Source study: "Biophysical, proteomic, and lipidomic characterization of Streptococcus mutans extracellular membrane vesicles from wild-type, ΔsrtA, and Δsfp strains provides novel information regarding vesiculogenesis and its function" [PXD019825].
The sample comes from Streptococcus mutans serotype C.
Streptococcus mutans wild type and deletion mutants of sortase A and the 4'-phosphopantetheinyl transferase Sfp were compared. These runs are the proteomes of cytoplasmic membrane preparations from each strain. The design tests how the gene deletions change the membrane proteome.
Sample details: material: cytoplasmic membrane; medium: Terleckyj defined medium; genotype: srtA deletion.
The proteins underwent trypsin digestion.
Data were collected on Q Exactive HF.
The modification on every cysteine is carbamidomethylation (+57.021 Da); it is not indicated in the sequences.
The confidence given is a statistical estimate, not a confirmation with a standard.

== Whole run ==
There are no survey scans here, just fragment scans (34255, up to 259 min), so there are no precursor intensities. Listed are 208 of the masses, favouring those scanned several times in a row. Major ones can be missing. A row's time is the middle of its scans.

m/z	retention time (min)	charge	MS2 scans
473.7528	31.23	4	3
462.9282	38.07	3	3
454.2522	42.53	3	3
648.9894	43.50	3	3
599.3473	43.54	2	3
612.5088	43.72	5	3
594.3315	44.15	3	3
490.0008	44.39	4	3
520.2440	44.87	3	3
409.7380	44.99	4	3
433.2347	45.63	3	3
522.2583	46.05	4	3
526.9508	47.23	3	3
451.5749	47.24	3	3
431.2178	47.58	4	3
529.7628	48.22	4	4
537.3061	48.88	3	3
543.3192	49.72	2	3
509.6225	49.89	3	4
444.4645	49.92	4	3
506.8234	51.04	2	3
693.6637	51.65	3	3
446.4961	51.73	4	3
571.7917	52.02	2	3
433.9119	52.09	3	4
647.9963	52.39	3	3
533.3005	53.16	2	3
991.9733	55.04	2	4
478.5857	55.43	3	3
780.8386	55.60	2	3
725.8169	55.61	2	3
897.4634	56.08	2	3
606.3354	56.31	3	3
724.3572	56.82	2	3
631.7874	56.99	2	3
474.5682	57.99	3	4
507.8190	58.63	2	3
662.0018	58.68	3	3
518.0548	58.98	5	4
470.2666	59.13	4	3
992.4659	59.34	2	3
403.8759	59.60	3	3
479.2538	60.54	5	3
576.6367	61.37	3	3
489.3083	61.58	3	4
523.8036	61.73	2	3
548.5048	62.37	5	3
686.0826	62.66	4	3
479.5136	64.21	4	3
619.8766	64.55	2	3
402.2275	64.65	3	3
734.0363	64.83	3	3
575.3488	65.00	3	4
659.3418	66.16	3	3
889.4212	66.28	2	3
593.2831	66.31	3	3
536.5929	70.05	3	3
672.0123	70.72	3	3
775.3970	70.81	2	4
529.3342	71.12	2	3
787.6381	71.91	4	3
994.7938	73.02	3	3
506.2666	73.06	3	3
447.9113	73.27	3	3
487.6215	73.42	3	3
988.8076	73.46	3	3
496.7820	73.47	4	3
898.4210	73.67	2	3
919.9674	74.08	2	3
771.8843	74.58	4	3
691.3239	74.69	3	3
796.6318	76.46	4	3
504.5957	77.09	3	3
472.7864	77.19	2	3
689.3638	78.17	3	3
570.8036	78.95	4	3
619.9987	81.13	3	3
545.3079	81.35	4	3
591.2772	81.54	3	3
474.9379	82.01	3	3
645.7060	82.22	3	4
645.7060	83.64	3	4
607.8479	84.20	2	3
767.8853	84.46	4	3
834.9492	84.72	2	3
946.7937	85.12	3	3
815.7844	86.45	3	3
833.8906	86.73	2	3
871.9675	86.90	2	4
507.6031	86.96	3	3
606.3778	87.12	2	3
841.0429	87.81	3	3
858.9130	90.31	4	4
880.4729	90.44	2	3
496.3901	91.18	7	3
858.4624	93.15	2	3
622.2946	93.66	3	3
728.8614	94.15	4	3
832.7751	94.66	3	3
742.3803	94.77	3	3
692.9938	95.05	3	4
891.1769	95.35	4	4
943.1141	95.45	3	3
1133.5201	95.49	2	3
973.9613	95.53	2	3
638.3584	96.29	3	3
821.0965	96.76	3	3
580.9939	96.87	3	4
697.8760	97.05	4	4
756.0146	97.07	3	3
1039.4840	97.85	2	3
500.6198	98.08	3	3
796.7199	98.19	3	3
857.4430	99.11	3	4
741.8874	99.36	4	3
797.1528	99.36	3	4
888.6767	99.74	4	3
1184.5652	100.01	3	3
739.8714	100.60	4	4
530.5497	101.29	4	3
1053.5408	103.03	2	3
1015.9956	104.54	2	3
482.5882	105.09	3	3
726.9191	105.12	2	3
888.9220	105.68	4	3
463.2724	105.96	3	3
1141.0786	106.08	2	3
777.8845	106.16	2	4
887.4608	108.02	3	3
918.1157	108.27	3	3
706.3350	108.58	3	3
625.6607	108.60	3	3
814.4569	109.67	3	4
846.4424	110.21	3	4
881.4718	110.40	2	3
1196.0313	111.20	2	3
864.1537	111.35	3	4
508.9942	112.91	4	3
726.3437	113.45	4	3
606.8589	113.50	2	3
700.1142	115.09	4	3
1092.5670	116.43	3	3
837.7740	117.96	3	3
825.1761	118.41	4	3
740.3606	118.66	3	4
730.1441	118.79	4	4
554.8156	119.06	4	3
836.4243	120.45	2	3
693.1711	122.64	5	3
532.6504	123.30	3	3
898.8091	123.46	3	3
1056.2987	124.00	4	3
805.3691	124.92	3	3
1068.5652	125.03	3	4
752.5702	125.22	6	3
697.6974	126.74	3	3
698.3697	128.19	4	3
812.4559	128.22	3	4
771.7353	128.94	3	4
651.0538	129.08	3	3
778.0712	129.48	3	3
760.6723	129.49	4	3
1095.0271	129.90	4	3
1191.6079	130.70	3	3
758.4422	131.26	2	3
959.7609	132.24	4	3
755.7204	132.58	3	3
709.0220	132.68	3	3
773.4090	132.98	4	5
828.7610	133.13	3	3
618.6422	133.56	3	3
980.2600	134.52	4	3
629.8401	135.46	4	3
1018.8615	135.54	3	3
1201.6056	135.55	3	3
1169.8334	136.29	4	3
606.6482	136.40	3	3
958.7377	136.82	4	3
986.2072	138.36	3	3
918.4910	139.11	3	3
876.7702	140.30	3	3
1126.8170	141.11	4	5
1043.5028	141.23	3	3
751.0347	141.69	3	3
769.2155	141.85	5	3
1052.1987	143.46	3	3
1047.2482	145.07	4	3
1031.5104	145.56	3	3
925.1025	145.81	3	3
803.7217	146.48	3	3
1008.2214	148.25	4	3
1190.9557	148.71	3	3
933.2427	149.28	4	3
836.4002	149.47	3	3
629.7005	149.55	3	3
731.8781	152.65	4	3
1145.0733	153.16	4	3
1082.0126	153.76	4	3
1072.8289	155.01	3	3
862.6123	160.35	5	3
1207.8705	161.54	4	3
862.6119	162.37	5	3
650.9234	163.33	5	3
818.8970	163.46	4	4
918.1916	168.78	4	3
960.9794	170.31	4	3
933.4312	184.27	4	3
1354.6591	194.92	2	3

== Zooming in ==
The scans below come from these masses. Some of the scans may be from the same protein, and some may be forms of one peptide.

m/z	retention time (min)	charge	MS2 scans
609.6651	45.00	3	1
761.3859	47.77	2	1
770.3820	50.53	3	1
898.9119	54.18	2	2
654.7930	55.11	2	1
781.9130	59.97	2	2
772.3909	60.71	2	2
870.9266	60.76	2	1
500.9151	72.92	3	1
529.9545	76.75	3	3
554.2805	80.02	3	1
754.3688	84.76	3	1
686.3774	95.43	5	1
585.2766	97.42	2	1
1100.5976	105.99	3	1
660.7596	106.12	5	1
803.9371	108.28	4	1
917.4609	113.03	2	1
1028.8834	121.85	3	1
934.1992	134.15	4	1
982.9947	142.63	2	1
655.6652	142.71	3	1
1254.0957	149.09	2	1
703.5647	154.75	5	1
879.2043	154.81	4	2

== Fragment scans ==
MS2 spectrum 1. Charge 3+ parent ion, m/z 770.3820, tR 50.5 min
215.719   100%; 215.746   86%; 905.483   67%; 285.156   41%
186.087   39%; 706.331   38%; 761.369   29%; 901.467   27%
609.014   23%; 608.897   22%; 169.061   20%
Identified fragments: 905.48 = y8; 186.09 = b2; 285.16 = b3; 901.47 = b10; 169.06 = b2-NH3
Top hit: ANVVKGGSMGMQNETLSNITEK as its M+1 isotope
Confidence: tentative
Alternative assignments: none

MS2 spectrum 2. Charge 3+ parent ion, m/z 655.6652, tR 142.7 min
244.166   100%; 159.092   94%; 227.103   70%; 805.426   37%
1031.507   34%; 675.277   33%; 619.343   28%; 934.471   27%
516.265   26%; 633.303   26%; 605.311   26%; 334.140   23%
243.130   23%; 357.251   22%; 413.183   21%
Identified fragments: 244.17 = y2; 357.25 = y3; 619.34 = y5; 805.43 = y6; 516.27 = y8++; 633.30 = b5; 934.47 = b8; 1031.51 = b9; 605.31 = a5; 227.10 = internal PE; 334.14 = internal GFE; 413.18 = internal PEW; 675.28 = internal PEWFD; 159.09 = Imm-W
Top hit: WGFELLTSPEWFDLPK
Confidence: good
Alternative assignments: none

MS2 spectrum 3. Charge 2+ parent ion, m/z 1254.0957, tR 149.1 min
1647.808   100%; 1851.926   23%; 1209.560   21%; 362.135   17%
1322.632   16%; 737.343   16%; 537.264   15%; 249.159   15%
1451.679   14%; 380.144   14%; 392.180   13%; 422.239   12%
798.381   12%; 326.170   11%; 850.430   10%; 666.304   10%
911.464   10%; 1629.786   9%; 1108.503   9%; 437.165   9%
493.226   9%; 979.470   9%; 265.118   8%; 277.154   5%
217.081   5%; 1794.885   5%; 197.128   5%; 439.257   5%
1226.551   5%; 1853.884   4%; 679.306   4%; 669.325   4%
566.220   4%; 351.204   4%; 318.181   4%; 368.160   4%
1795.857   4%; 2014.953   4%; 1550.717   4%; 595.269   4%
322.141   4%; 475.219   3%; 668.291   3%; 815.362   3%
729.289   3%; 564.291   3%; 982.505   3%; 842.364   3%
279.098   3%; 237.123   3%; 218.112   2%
Identified fragments: 351.20 = y3; 422.24 = y4; 537.26 = y5; 666.30 = y6; 737.34 = y7; 850.43 = y8; 979.47 = y9; 1108.50 = y10; 1209.56 = y11; 1322.63 = y12; 1451.68 = y13; 1647.81 = y15; 1794.89 = y16; 2014.95 = y18; 277.15 = b2; 392.18 = b3; 493.23 = b4; 1629.79 = y15-H2O; 475.22 = b4-H2O; 842.36 = b7-H2O; 249.16 = a2; 197.13 = internal PV; 217.08 = internal DT; 237.12 = internal TY-CO; 265.12 = internal TY; 279.10 = internal YD; 322.14 = internal TYG; 326.17 = internal PVE; 362.14 = internal YDT-H2O; 368.16 = internal YGF; 380.14 = internal YDT; 437.17 = internal DTYG; 439.26 = internal PVEL
Top hit: LYDTYGFPVELTEELAEDAGFK
Confidence: firm
Alternative assignments: none

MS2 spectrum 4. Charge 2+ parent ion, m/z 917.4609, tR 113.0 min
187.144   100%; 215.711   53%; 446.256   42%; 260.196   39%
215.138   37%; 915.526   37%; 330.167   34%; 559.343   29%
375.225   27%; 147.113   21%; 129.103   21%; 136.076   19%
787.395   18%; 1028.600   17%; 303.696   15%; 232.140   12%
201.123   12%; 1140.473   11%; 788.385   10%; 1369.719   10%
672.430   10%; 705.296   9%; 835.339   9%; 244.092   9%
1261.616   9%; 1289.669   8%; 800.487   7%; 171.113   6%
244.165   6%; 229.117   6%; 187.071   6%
Identified fragments: 147.11 = y1; 260.20 = y2; 375.23 = y3; 446.26 = y4; 559.34 = y5; 672.43 = y6; 800.49 = y7; 915.53 = y8; 1028.60 = y9; 1289.67 = y11; 215.14 = b2; 330.17 = b3; 129.10 = y1-H2O; 187.14 = a2; 187.07 = internal DA; 201.12 = internal ID-CO; 229.12 = internal ID; 244.09 = internal DQ
Top hit: TIDAGSNM[Oxidation]LDQLLADLK
Confidence: good
Alternative assignments: none

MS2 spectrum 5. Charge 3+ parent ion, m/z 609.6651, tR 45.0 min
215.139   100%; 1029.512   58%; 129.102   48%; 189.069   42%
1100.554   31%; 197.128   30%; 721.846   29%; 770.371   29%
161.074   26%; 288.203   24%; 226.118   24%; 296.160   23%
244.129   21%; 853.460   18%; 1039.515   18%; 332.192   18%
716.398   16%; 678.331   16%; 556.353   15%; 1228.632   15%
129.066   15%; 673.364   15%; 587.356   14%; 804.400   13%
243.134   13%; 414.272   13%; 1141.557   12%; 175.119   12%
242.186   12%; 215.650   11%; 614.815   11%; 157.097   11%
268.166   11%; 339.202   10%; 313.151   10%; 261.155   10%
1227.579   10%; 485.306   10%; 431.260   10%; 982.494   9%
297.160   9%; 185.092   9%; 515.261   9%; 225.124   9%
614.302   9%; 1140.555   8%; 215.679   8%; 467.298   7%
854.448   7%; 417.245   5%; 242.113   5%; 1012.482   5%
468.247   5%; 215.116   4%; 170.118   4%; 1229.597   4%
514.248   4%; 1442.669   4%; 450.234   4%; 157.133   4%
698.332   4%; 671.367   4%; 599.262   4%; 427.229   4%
Identified fragments: 261.16 = y2; 332.19 = y3; 431.26 = y4; 673.36 = y6; 804.40 = y7; 1029.51 = y9; 515.26 = y9++; 1100.55 = y10; 1228.63 = y11; 671.37 = y12++; 243.13 = b2; 129.10 = y1-H2O; 244.13 = y2-NH3; 1012.48 = y9-NH3; 225.12 = b2-H2O; 296.16 = b3-H2O; 468.25 = b5-H2O; 215.14 = a2; 414.27 = internal ATLK; 599.26 = internal PQMNQ; 698.33 = internal PQMNQV
Top hit: EIAATLKAPQMNQVANK
Confidence: firm
Alternative assignments: none
Another precursor seems to contribute: GMVPSGASTGEHEAVELR [z=3] - 175.12 = y1; 189.07 = b2; 288.20 = y2; 417.25 = y3; 982.49 = y8; 1039.52 = y9; 1140.56 = y10

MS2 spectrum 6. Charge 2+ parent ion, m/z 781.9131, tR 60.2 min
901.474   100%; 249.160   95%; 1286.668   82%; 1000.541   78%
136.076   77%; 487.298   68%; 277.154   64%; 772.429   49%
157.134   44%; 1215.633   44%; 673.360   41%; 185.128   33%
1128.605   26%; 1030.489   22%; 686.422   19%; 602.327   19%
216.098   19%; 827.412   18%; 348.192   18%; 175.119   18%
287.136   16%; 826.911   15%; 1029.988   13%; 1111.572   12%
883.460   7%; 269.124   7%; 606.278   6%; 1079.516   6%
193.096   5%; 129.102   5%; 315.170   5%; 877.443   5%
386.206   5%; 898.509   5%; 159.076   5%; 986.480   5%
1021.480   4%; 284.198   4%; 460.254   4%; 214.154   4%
Identified fragments: 175.12 = y1; 487.30 = y5; 602.33 = y6; 673.36 = y7; 772.43 = y8; 901.47 = y9; 1000.54 = y10; 1128.61 = y11; 1215.63 = y12; 1286.67 = y13; 277.15 = b2; 348.19 = b3; 883.46 = y9-H2O; 1111.57 = y11-NH3; 249.16 = a2; 157.13 = internal IA-CO; 159.08 = internal AS; 185.13 = internal IA; 216.10 = internal SQ; 269.12 = internal ASQ-H2O; 287.14 = internal ASQ; 386.21 = internal ASQV; 136.08 = Imm-Y
Top hit: YIASQVEVADAGALR
Confidence: firm
Alternative assignments: none

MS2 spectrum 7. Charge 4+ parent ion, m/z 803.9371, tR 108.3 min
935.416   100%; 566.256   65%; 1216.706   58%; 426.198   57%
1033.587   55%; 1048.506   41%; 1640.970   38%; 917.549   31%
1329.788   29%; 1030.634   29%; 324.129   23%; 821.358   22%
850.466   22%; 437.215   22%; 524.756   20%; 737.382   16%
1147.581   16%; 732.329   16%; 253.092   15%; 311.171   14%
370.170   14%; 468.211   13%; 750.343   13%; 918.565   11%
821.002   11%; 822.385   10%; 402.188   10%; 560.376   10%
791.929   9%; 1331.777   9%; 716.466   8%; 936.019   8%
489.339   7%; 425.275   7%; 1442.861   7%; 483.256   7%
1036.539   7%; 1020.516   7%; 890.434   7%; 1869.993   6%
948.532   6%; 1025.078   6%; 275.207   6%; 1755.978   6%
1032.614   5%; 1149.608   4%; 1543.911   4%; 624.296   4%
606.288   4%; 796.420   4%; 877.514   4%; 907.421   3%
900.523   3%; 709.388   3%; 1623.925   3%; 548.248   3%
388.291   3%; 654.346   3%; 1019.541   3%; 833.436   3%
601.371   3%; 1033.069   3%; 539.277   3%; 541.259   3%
Identified fragments: 275.21 = y2; 388.29 = y3; 489.34 = y4; 560.38 = y5; 716.47 = y7; 917.55 = y9; 1030.63 = y10; 1216.71 = y11; 1329.79 = y12; 1442.86 = y13; 1543.91 = y14; 1640.97 = y15; 1755.98 = y16; 1033.59 = y19++; 253.09 = b2; 324.13 = b3; 437.22 = b4; 566.26 = b5; 750.34 = b7; 935.42 = b9; 468.21 = b9++; 1048.51 = b10; 524.76 = b10++; 1147.58 = b11; 900.52 = y9-NH3; 1623.93 = y15-NH3; 1025.08 = y19-NH3++; 548.25 = b5-H2O; 732.33 = b7-H2O; 402.19 = b8-H2O++; 907.42 = a9; 1020.52 = a10; 311.17 = internal PVN; 370.17 = internal PSAN; 425.28 = internal PTLL; 426.20 = internal PVND; 483.26 = internal PSANL; 624.30 = internal PVNDPT
Top hit: DHAIEPSANLVPVNDPTLLWINSGVATLKK
Confidence: firm
Alternative assignments: none

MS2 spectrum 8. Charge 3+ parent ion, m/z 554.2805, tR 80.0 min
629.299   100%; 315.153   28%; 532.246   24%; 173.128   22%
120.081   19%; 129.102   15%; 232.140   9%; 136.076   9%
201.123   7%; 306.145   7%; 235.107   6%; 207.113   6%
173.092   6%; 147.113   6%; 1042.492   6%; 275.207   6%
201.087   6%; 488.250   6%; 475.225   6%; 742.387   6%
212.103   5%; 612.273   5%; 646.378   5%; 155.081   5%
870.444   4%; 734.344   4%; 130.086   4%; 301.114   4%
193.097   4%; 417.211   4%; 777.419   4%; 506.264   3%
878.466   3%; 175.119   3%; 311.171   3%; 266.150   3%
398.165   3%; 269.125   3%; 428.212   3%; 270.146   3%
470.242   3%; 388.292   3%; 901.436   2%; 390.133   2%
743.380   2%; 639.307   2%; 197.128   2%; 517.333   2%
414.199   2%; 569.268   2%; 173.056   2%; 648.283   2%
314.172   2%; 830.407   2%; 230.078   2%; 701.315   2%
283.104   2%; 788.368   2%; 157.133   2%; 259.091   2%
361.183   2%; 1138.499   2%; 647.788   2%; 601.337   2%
Identified fragments: 175.12 = y1; 232.14 = y2; 361.18 = y3; 475.23 = y4; 532.25 = y5; 629.30 = y6; 315.15 = y6++; 742.39 = y7; 870.44 = y9; 1042.49 = y11; 201.12 = b2; 506.26 = b5; 612.27 = y6-NH3; 306.15 = y6-H2O++; 270.15 = b3-H2O; 417.21 = b4-H2O; 488.25 = b5-H2O; 601.34 = b6-H2O; 830.41 = b9-H2O; 901.44 = b10-H2O; 173.13 = a2; 155.08 = internal PG; 173.06 = internal GD; 207.11 = internal SF-CO; 230.08 = internal GDG; 235.11 = internal SF; 269.13 = internal PGN; 283.10 = internal GNE-H2O; 301.11 = internal GNE; 398.17 = internal PGNE; 120.08 = Imm-F
Top hit: SLSFAIGDGALPGNEGR
Confidence: firm
Alternative assignments: none

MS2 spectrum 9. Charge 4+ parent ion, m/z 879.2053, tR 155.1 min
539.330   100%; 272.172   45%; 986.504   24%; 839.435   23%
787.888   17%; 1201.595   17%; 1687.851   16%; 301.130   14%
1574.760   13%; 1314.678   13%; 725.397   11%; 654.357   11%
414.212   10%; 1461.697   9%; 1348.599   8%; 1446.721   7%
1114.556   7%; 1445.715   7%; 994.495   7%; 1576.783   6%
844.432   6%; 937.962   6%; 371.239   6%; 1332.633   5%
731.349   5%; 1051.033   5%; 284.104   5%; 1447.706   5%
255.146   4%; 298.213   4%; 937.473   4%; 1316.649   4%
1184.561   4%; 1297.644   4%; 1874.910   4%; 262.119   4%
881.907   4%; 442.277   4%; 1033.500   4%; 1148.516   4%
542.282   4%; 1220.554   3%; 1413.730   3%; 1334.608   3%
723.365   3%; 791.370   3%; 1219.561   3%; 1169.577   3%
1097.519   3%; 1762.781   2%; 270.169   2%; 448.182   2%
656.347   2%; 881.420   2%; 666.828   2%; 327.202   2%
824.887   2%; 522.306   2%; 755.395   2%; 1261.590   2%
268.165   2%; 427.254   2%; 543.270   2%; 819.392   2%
Identified fragments: 272.17 = y2; 371.24 = y3; 442.28 = y4; 539.33 = y5; 270.17 = y5++; 654.36 = y6; 725.40 = y7; 839.44 = y8; 986.50 = y9; 1114.56 = y10; 1201.60 = y11; 1314.68 = y12; 298.21 = b3; 427.25 = b4; 542.28 = b5; 1169.58 = b10; 1332.63 = b11; 666.83 = b11++; 1445.72 = b12; 723.37 = b12++; 1574.76 = b13; 787.89 = b13++; 1687.85 = b14; 844.43 = b14++; 937.47 = b15++; 994.50 = b16++; 1051.03 = b17++; 255.15 = y2-NH3; 522.31 = y5-NH3; 1184.56 = y11-NH3; 1297.64 = y12-NH3; 881.42 = b8-NH3; 262.12 = internal FN; 268.17 = internal PAV; 301.13 = internal WN; 327.20 = internal NIV; 414.21 = internal IWN; 448.18 = internal FNAD; 1446.72 = b12 isotope
Top hit: LLAEDIENDRYIEIWNIVLSQFNADPAVPR
Confidence: firm
Alternative assignments: none

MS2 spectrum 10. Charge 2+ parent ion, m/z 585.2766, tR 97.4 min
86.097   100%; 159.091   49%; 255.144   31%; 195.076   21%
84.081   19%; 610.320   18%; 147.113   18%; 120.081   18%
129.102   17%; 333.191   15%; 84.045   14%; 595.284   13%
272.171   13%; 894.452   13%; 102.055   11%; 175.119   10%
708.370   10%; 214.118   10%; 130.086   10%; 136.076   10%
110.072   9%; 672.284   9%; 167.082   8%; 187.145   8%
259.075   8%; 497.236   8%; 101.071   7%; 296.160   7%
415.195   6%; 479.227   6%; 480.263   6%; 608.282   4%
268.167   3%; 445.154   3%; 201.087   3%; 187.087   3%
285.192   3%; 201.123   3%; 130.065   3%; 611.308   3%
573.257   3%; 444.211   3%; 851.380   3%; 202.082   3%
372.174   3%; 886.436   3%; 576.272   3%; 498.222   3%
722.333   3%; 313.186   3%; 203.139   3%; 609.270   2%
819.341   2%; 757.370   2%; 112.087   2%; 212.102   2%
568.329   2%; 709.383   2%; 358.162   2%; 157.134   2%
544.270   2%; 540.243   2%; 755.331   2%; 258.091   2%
Identified fragments: 147.11 = y1; 333.19 = y2; 480.26 = y3; 595.28 = y4; 708.37 = y5; 894.45 = y6; 129.10 = y1-H2O; 130.09 = y1-NH3; 212.10 = b2-CH4SO; 258.09 = b2-H2O; 259.08 = b2-NH3; 445.15 = b3-NH3; 672.28 = b5-H2O; 819.34 = b6-H2O; 101.07 = a1; 576.27 = p-H2O++; 415.20 = internal WLD; 84.05 = Imm-Q-NH3; 84.08 = Imm-K-NH3; 86.10 = Imm-L/I; 120.08 = Imm-F; 159.09 = Imm-W
Top hit: QM[Oxidation]WLDFWK
Confidence: firm
Alternative assignments: none

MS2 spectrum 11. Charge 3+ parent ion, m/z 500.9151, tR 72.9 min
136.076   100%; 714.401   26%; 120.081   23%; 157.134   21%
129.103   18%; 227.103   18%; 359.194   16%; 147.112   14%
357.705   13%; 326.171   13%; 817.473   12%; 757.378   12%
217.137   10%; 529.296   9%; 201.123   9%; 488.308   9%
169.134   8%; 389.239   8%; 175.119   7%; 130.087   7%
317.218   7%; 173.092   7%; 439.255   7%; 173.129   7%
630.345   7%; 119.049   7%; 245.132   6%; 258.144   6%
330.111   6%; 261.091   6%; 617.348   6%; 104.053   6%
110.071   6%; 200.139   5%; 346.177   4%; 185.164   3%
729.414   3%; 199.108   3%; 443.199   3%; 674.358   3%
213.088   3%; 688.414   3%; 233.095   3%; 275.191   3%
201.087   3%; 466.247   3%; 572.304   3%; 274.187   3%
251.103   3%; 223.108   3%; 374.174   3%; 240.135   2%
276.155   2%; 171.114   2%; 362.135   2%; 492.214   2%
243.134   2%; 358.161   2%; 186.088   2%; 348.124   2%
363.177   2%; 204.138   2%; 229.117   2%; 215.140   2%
Identified fragments: 147.11 = y1; 276.16 = y2; 389.24 = y3; 488.31 = y4; 617.35 = y5; 714.40 = y6; 357.71 = y6++; 245.13 = b2; 374.17 = b3; 129.10 = y1-H2O; 130.09 = y1-NH3; 258.14 = y2-H2O; 443.20 = b4-H2O; 217.14 = a2; 346.18 = a3; 199.11 = internal PE-CO; 201.12 = internal EV-CO; 215.14 = internal LE-CO; 223.11 = internal SY-CO; 227.10 = internal PE; 229.12 = internal EV; 233.10 = internal ME-CO; 243.13 = internal LE; 251.10 = internal SY; 261.09 = internal ME; 326.17 = internal PEV; 330.11 = internal MES-H2O; 348.12 = internal MES; 439.26 = internal PEVL; 104.05 = Imm-M; 136.08 = Imm-Y
Top hit: IMESYYPEVLEK
Confidence: firm
Alternative assignments: none

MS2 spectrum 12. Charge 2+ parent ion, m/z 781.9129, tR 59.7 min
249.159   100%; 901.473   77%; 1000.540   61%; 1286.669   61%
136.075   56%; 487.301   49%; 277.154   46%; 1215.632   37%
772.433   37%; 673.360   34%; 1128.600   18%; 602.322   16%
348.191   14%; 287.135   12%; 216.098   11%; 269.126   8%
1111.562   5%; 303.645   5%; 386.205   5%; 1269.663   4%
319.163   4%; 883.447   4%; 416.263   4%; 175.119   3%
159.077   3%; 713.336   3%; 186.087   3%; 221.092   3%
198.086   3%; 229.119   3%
Same precursor as scan 6. Shared peaks include that scan's y6, y7, y8, y9, y10, y11, y12 and y13.
Identified fragments: 175.12 = y1; 416.26 = y4; 487.30 = y5; 602.32 = y6; 673.36 = y7; 772.43 = y8; 901.47 = y9; 1000.54 = y10; 1128.60 = y11; 1215.63 = y12; 1286.67 = y13; 277.15 = b2; 348.19 = b3; 1111.56 = y11-NH3; 249.16 = a2; 159.08 = internal AS; 198.09 = internal SQ-H2O; 216.10 = internal SQ; 229.12 = internal VE; 269.13 = internal ASQ-H2O; 287.14 = internal ASQ; 386.21 = internal ASQV; 136.08 = Imm-Y
Top hit: YIASQVEVADAGALR
Confidence: firm
Alternative assignments: none

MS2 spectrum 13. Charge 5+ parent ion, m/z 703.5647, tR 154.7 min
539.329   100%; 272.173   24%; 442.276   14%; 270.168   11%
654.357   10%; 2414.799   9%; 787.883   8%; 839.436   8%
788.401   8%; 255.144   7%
Same neutral mass as scan 9, at another charge and at about the same time. Shared peaks include scan 9's b13++, y2, y4, y5, y5++, y6 and y8.
Identified fragments: 272.17 = y2; 442.28 = y4; 539.33 = y5; 270.17 = y5++; 654.36 = y6; 839.44 = y8; 787.88 = b13++; 255.14 = y2-NH3
Top hit: LLAEDIENDRYIEIWNIVLSQFNADPAVPR
Confidence: tentative
Alternative assignments: none

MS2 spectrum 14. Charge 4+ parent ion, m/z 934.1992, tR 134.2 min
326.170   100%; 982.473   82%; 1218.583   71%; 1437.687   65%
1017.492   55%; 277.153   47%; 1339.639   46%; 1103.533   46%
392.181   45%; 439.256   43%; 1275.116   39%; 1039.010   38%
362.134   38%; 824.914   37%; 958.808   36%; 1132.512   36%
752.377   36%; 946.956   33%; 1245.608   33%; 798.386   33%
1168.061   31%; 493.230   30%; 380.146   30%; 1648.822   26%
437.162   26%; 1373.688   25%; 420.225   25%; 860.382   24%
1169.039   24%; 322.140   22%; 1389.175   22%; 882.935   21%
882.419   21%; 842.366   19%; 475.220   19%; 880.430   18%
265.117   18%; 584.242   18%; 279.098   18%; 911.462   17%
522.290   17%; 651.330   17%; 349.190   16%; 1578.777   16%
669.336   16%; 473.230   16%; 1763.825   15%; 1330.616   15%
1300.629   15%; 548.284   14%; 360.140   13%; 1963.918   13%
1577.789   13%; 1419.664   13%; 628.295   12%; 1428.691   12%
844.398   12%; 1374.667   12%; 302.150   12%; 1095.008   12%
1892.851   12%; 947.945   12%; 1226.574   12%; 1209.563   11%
Relative to scan 3, the neutral mass is about 1226.59 Da heavier. The peaks in common include scan 3's b2, b3 and b4. Shifted by that mass: scan 3's y3 to 1577.79 (y14 here), y4 to 1648.82 (y15 here), y5 to 1763.83 (y16 here), y7 to 1963.92 (y18 here).
Identified fragments: 349.19 = y3; 420.23 = y4; 548.28 = y5; 752.38 = y7; 880.43 = y8; 1017.49 = y9; 1132.51 = y10; 1245.61 = y11; 1373.69 = y12; 1577.79 = y14; 1648.82 = y15; 824.91 = y15++; 1763.83 = y16; 882.42 = y16++; 946.96 = y17++; 1963.92 = y18; 982.47 = y18++; 1039.01 = y19++; 1103.53 = y20++; 1168.06 = y21++; 1218.58 = y22++; 1275.12 = y23++; 1339.64 = y24++; 1389.18 = y25++; 1437.69 = y26++; 958.81 = y26+++; 277.15 = b2; 392.18 = b3; 493.23 = b4; 860.38 = b7; 1095.01 = y20-NH3++; 1209.56 = y22-H2O++; 1330.62 = y24-H2O++; 1428.69 = y26-H2O++; 475.22 = b4-H2O; 842.37 = b7-H2O; 265.12 = internal TY; 279.10 = internal YD; 302.15 = internal GFP; 322.14 = internal TYG; 326.17 = internal PVE; 360.14 = internal TEE; 362.13 = internal YDT-H2O; 380.15 = internal YDT; 439.26 = internal PVEL
Top hit: LYDTYGFPVELTEELAEDAGFKIDHQGFQAAMK
Confidence: firm
Alternative assignments: none

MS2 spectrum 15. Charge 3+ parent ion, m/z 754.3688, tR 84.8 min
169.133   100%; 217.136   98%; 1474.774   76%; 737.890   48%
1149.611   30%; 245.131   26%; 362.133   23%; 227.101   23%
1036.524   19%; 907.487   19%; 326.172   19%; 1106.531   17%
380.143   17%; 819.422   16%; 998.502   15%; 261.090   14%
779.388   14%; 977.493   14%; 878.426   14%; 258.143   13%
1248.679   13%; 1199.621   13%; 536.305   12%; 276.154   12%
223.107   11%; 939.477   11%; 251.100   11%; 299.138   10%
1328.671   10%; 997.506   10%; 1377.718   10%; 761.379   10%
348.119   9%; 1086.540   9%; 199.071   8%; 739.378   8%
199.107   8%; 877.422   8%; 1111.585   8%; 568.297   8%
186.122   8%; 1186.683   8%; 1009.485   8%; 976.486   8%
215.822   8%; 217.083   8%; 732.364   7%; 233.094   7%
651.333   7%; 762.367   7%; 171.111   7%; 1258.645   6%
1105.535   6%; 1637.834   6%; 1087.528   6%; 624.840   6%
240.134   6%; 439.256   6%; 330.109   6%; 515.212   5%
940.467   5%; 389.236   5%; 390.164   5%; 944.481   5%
Compared with scan 11, this peptide measures about 760.36 Da heavier. Shared peaks include scan 11's b2, y2 and y3. Moved by the same mass, divided by the ion's charge: that scan's y1 to 907.49 (y7 here), y4 to 1248.68 (y10 here), y5 to 1377.72 (y11 here), y6 to 1474.77 (y12 here), y6++ to 737.89 (y12++ here).
Identified fragments: 276.15 = y2; 389.24 = y3; 536.31 = y4; 651.33 = y5; 326.17 = y5++; 779.39 = y6; 907.49 = y7; 1036.52 = y8; 1149.61 = y9; 1248.68 = y10; 624.84 = y10++; 1377.72 = y11; 1474.77 = y12; 737.89 = y12++; 1637.83 = y13; 819.42 = y13++; 245.13 = b2; 258.14 = y2-H2O; 761.38 = y6-H2O; 762.37 = y6-NH3; 217.14 = a2; 199.11 = internal PE-CO; 223.11 = internal SY-CO; 227.10 = internal PE; 233.09 = internal ME-CO; 251.10 = internal SY; 261.09 = internal ME; 330.11 = internal MES-H2O; 348.12 = internal MES; 362.13 = internal ESY-H2O; 380.14 = internal ESY; 390.16 = internal YPE; 439.26 = internal PEVL; 568.30 = internal PEVLE
Top hit: IMESYYPEVLEKQDFIEK
Confidence: good
Alternative assignments: none

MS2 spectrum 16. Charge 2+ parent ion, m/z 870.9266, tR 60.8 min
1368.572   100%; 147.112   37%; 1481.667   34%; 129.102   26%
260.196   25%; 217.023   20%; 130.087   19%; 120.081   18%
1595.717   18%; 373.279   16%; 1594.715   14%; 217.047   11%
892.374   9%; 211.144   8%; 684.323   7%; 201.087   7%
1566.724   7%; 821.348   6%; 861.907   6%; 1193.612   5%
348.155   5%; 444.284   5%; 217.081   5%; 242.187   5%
Identified fragments: 147.11 = y1; 260.20 = y2; 373.28 = y3; 1193.61 = y9; 201.09 = b2; 348.16 = b3; 1368.57 = b11; 1481.67 = b12; 1594.72 = b13; 129.10 = y1-H2O; 130.09 = y1-NH3; 242.19 = y2-H2O; 861.91 = p-H2O++; 120.08 = Imm-F; 1595.72 = b13 isotope
Top hit: EAFEAYRQEEDILK
Confidence: good
Alternative assignments: none

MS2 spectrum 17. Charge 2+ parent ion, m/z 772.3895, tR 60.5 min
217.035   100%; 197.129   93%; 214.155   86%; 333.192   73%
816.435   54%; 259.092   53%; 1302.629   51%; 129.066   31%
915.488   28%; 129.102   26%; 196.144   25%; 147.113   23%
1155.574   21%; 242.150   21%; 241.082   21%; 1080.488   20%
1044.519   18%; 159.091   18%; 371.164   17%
Identified fragments: 147.11 = y1; 333.19 = y2; 816.44 = y6; 1302.63 = y10; 242.15 = b2; 129.10 = y1-H2O; 1155.57 = y9-H2O; 1080.49 = b9-H2O; 214.16 = a2; 241.08 = internal EE-H2O; 259.09 = internal EE; 371.16 = internal NQQ; 159.09 = Imm-W
Top hit: QIEEEVNQQIWK
Confidence: good
Alternative assignments: none

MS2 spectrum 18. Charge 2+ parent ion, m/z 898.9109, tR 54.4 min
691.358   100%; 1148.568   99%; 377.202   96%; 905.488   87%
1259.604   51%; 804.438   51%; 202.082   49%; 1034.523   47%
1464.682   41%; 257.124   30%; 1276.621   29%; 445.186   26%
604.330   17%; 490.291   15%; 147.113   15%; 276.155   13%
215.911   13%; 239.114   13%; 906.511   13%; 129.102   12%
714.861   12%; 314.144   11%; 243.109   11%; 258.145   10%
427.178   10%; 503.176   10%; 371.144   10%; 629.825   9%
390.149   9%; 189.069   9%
Identified fragments: 147.11 = y1; 276.16 = y2; 377.20 = y3; 490.29 = y4; 604.33 = y5; 691.36 = y6; 804.44 = y7; 905.49 = y8; 1034.52 = y9; 1148.57 = y10; 1276.62 = y11; 1464.68 = y13; 202.08 = b3; 390.15 = b5; 129.10 = y1-H2O; 258.15 = y2-H2O; 1259.60 = y11-NH3; 629.83 = y11-H2O++; 503.18 = b6-H2O; 189.07 = internal MG; 243.11 = internal QN
Top hit: GGSMGMQNETLSNITEK
Confidence: firm
Alternative assignments: none

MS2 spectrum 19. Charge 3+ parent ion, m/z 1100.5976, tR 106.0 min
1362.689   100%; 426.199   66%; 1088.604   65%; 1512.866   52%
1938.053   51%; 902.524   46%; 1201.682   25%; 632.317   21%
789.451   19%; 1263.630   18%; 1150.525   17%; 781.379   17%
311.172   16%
Identified fragments: 902.52 = y9; 1088.60 = y10; 1201.68 = y11; 1512.87 = y14; 1938.05 = y18; 781.38 = b7; 1263.63 = b12; 632.32 = b12++; 1362.69 = b13
Top hit: SKDHAIEPSANLVPVNDPTLLWINSGVATLK
Confidence: good
Alternative assignments: none

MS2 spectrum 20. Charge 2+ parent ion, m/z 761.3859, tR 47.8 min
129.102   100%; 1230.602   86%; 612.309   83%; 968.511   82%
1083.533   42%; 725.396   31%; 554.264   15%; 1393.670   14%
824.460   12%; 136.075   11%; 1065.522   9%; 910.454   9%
Identified fragments: 612.31 = y5; 725.40 = y6; 824.46 = y7; 968.51 = y9; 1083.53 = y10; 1230.60 = y11; 1393.67 = y12; 554.26 = b4; 910.45 = b8; 1065.52 = y10-H2O; 136.08 = Imm-Y
Top hit: KYFDGSVIPENPR
Confidence: firm
Alternative assignments: none

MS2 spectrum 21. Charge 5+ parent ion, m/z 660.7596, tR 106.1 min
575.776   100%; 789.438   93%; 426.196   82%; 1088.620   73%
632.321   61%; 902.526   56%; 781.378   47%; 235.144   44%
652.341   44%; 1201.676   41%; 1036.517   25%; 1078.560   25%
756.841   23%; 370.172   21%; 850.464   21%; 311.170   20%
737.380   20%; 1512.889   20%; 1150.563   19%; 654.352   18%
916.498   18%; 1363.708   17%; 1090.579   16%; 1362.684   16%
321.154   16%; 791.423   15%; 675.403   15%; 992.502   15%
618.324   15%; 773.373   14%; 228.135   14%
Same neutral mass as scan 19, in a different charge state and at about the same time. Recurring here: scan 19's b7, b12++, b13, y9, y10, y11 and y14.
Identified fragments: 675.40 = y7; 789.44 = y8; 902.53 = y9; 1088.62 = y10; 1201.68 = y11; 1512.89 = y14; 652.34 = b6; 781.38 = b7; 1036.52 = b10; 1150.56 = b11; 575.78 = b11++; 632.32 = b12++; 1362.68 = b13; 228.14 = internal NL; 311.17 = internal PVN; 370.17 = internal PSAN; 426.20 = internal PVND
Top hit: SKDHAIEPSANLVPVNDPTLLWINSGVATLK
Confidence: good
Alternative assignments: none

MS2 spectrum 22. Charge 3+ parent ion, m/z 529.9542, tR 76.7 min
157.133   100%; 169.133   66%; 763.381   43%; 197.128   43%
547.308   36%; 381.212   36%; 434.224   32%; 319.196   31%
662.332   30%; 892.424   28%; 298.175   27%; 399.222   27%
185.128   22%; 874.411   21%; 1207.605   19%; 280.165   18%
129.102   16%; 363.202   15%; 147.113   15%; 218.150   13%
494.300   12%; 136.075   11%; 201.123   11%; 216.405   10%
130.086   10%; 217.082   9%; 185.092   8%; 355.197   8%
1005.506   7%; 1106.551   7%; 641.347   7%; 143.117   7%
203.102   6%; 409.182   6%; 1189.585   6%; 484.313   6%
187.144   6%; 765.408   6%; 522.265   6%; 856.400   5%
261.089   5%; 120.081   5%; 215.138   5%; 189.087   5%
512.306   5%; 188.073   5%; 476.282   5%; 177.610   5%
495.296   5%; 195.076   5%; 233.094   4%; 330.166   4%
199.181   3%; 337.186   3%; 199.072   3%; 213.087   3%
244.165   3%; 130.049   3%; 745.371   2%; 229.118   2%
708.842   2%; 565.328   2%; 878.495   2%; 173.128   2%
Identified fragments: 147.11 = y1; 218.15 = y2; 319.20 = y3; 434.22 = y4; 547.31 = y5; 662.33 = y6; 763.38 = y7; 892.42 = y8; 1005.51 = y9; 1106.55 = y10; 1207.61 = y11; 185.13 = b2; 129.10 = y1-H2O; 130.09 = y1-NH3; 201.12 = y2-NH3; 745.37 = y7-H2O; 874.41 = y8-H2O; 1189.59 = y11-H2O; 565.33 = b6-H2O; 157.13 = a2; 169.13 = internal PV-CO; 185.09 = internal TT-H2O; 187.14 = internal TI-CO; 189.09 = internal TD-CO; 197.13 = internal PV; 199.07 = internal TD-H2O; 203.10 = internal TT; 215.14 = internal TI; 217.08 = internal TD; 229.12 = internal DL; 280.17 = internal PVT-H2O; 298.18 = internal PVT; 330.17 = internal TDL; 399.22 = internal PVTT; 512.31 = internal PVTTI; 641.35 = internal PVTTIE
Top hit: AIPVTTIETDLDTAK
Confidence: firm
Alternative assignments: none

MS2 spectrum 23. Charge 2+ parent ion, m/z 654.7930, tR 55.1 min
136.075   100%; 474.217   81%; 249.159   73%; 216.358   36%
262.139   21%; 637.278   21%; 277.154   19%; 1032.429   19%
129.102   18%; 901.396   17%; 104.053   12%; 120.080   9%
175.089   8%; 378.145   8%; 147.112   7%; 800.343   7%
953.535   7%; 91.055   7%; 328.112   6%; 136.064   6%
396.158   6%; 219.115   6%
Identified fragments: 147.11 = y1; 262.14 = y2; 474.22 = y4; 637.28 = y5; 800.34 = y6; 901.40 = y7; 1032.43 = y8; 277.15 = b2; 129.10 = y1-H2O; 249.16 = a2; 328.11 = internal PDD; 378.15 = internal YMT-H2O; 396.16 = internal YMT; 104.05 = Imm-M; 136.08 = Imm-Y
Top hit: LYMTYYPDDK
Confidence: firm
Alternative assignments: none

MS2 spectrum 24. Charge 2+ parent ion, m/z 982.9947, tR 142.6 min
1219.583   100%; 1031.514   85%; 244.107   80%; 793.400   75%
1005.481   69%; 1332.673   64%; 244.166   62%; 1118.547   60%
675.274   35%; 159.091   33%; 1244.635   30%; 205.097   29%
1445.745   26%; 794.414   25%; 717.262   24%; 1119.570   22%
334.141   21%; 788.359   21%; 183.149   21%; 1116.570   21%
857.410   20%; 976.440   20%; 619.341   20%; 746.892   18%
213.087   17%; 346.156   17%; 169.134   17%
The same neutral mass as scan 2, at another charge and at about the same time. Recurring here: scan 2's b9, y2 and y5.
Identified fragments: 244.17 = y2; 619.34 = y5; 1118.55 = y9; 1219.58 = y10; 1332.67 = y11; 1445.75 = y12; 244.11 = b2; 1031.51 = b9; 205.10 = internal GF; 675.27 = internal PEWFD; 788.36 = internal PEWFDL; 159.09 = Imm-W
Top hit: WGFELLTSPEWFDLPK
Confidence: firm
Alternative assignments: none

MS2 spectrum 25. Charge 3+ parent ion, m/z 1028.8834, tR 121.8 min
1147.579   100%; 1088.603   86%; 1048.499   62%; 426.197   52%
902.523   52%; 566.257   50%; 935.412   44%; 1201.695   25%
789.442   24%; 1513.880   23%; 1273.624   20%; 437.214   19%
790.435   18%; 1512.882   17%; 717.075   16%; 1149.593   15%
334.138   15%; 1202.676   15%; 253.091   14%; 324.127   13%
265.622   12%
Compared with scan 7, this peptide measures about 128.09 Da lighter. The peaks in common include that scan's b2, b3, b4, b5, b9, b10 and b11. Moved by the same mass: that scan's y9 to 789.44 (y8 here), y10 to 902.52 (y9 here), y11 to 1088.60 (y10 here), y12 to 1201.70 (y11 here), y15 to 1512.88 (y14 here).
Identified fragments: 789.44 = y8; 902.52 = y9; 1088.60 = y10; 1201.70 = y11; 1512.88 = y14; 253.09 = b2; 324.13 = b3; 437.21 = b4; 566.26 = b5; 935.41 = b9; 1048.50 = b10; 1147.58 = b11; 1202.68 = y23-H2O++; 426.20 = internal PVND; 1513.88 = y14 isotope
Top hit: DHAIEPSANLVPVNDPTLLWINSGVATLK
Confidence: good
Alternative assignments: none

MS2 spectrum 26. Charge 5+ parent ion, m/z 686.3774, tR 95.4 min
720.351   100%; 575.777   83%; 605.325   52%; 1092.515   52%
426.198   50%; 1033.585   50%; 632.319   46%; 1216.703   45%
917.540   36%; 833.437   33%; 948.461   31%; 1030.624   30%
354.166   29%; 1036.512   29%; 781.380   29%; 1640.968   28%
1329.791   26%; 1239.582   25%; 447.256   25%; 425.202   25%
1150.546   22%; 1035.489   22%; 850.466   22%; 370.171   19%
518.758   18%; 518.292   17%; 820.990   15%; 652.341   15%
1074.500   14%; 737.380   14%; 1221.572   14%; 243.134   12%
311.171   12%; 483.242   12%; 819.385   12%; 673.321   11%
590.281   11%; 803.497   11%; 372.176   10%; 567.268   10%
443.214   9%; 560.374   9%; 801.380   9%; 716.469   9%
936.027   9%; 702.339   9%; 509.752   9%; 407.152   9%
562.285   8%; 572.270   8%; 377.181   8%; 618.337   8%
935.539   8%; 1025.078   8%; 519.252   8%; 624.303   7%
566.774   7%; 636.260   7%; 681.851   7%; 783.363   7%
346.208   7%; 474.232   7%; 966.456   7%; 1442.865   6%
Compared with scan 19, this peptide measures about 128.08 Da heavier. Shared peaks include scan 19's b7 and b12++. Shifted by that mass: scan 19's y9 to 1030.62 (y10 here), y10 to 1216.70 (y11 here), y14 to 1640.97 (y15 here).
Identified fragments: 560.37 = y5; 716.47 = y7; 803.50 = y8; 917.54 = y9; 1030.62 = y10; 1216.70 = y11; 1329.79 = y12; 1442.87 = y13; 1640.97 = y15; 820.99 = y15++; 1033.59 = y19++; 652.34 = b6; 781.38 = b7; 483.24 = b9++; 1036.51 = b10; 518.76 = b10++; 1150.55 = b11; 575.78 = b11++; 632.32 = b12++; 681.85 = b13++; 1025.08 = y19-NH3++; 474.23 = b9-H2O++; 509.75 = b10-H2O++; 566.77 = b11-H2O++; 567.27 = b11-NH3++; 311.17 = internal PVN; 370.17 = internal PSAN; 426.20 = internal PVND
Top hit: SKDHAIEPSANLVPVNDPTLLWINSGVATLKK
Confidence: firm
Alternative assignments: none
Another precursor seems to contribute: ELEAFTQFGSDLDSATQAK [z=3] - 243.13 = b2; 346.21 = y3; 372.18 = b3; 443.21 = b4; 447.26 = y4; 518.29 = y5; 590.28 = b5; 605.33 = y6; 720.35 = y7; 819.39 = b7; 833.44 = y8; 948.46 = y9; 966.46 = b8; 1035.49 = y10; 1092.52 = y11; 1239.58 = y12

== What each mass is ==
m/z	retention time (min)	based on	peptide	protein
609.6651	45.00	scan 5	EIAATLKAPQMNQVANK	a variant or close relative of alaS
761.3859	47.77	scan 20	KYFDGSVIPENPR	alaS
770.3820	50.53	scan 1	ANVVKGGSMGMQNETLSNITEK as its M+1 isotope (uncertain)	alaS, if the peptide is right
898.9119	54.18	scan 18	GGSMGMQNETLSNITEK	alaS
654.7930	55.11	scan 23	LYMTYYPDDK	alaS
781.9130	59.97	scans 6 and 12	YIASQVEVADAGALR	alaS
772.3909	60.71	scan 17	QIEEEVNQQIWK	alaS
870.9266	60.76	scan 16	EAFEAYRQEEDILK	alaS
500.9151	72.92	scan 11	IMESYYPEVLEK	alaS
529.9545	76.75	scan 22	AIPVTTIETDLDTAK	alaS
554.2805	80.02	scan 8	SLSFAIGDGALPGNEGR	alaS
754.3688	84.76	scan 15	IMESYYPEVLEKQDFIEK	alaS
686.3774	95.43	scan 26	SKDHAIEPSANLVPVNDPTLLWINSGVATLKK	alaS
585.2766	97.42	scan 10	QM[Oxidation]WLDFWK	alaS
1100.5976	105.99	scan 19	SKDHAIEPSANLVPVNDPTLLWINSGVATLK	alaS
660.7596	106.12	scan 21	SKDHAIEPSANLVPVNDPTLLWINSGVATLK	alaS
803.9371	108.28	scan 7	DHAIEPSANLVPVNDPTLLWINSGVATLKK	alaS
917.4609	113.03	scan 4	TIDAGSNM[Oxidation]LDQLLADLK	alaS
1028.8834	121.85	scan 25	DHAIEPSANLVPVNDPTLLWINSGVATLK	alaS
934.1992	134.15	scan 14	LYDTYGFPVELTEELAEDAGFKIDHQGFQAAMK	alaS
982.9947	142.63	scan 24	WGFELLTSPEWFDLPK	alaS
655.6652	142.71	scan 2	WGFELLTSPEWFDLPK	alaS
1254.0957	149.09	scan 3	LYDTYGFPVELTEELAEDAGFK	alaS
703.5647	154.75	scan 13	LLAEDIENDRYIEIWNIVLSQFNADPAVPR (uncertain)	alaS, if the peptide is right
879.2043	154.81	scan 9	LLAEDIENDRYIEIWNIVLSQFNADPAVPR	alaS

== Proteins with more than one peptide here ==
- Scans 2, 3, 4, 5, 6, 7, 8, 9, 10, 11, 12, 14, 15, 16, 17, 18, 19, 20, 21, 22, 23, 24, 25 and 26: 21 peptides of Alanine--tRNA ligase (alaS, Q8CWY0) or of its close relatives. Scans 1 and 13 may belong here too.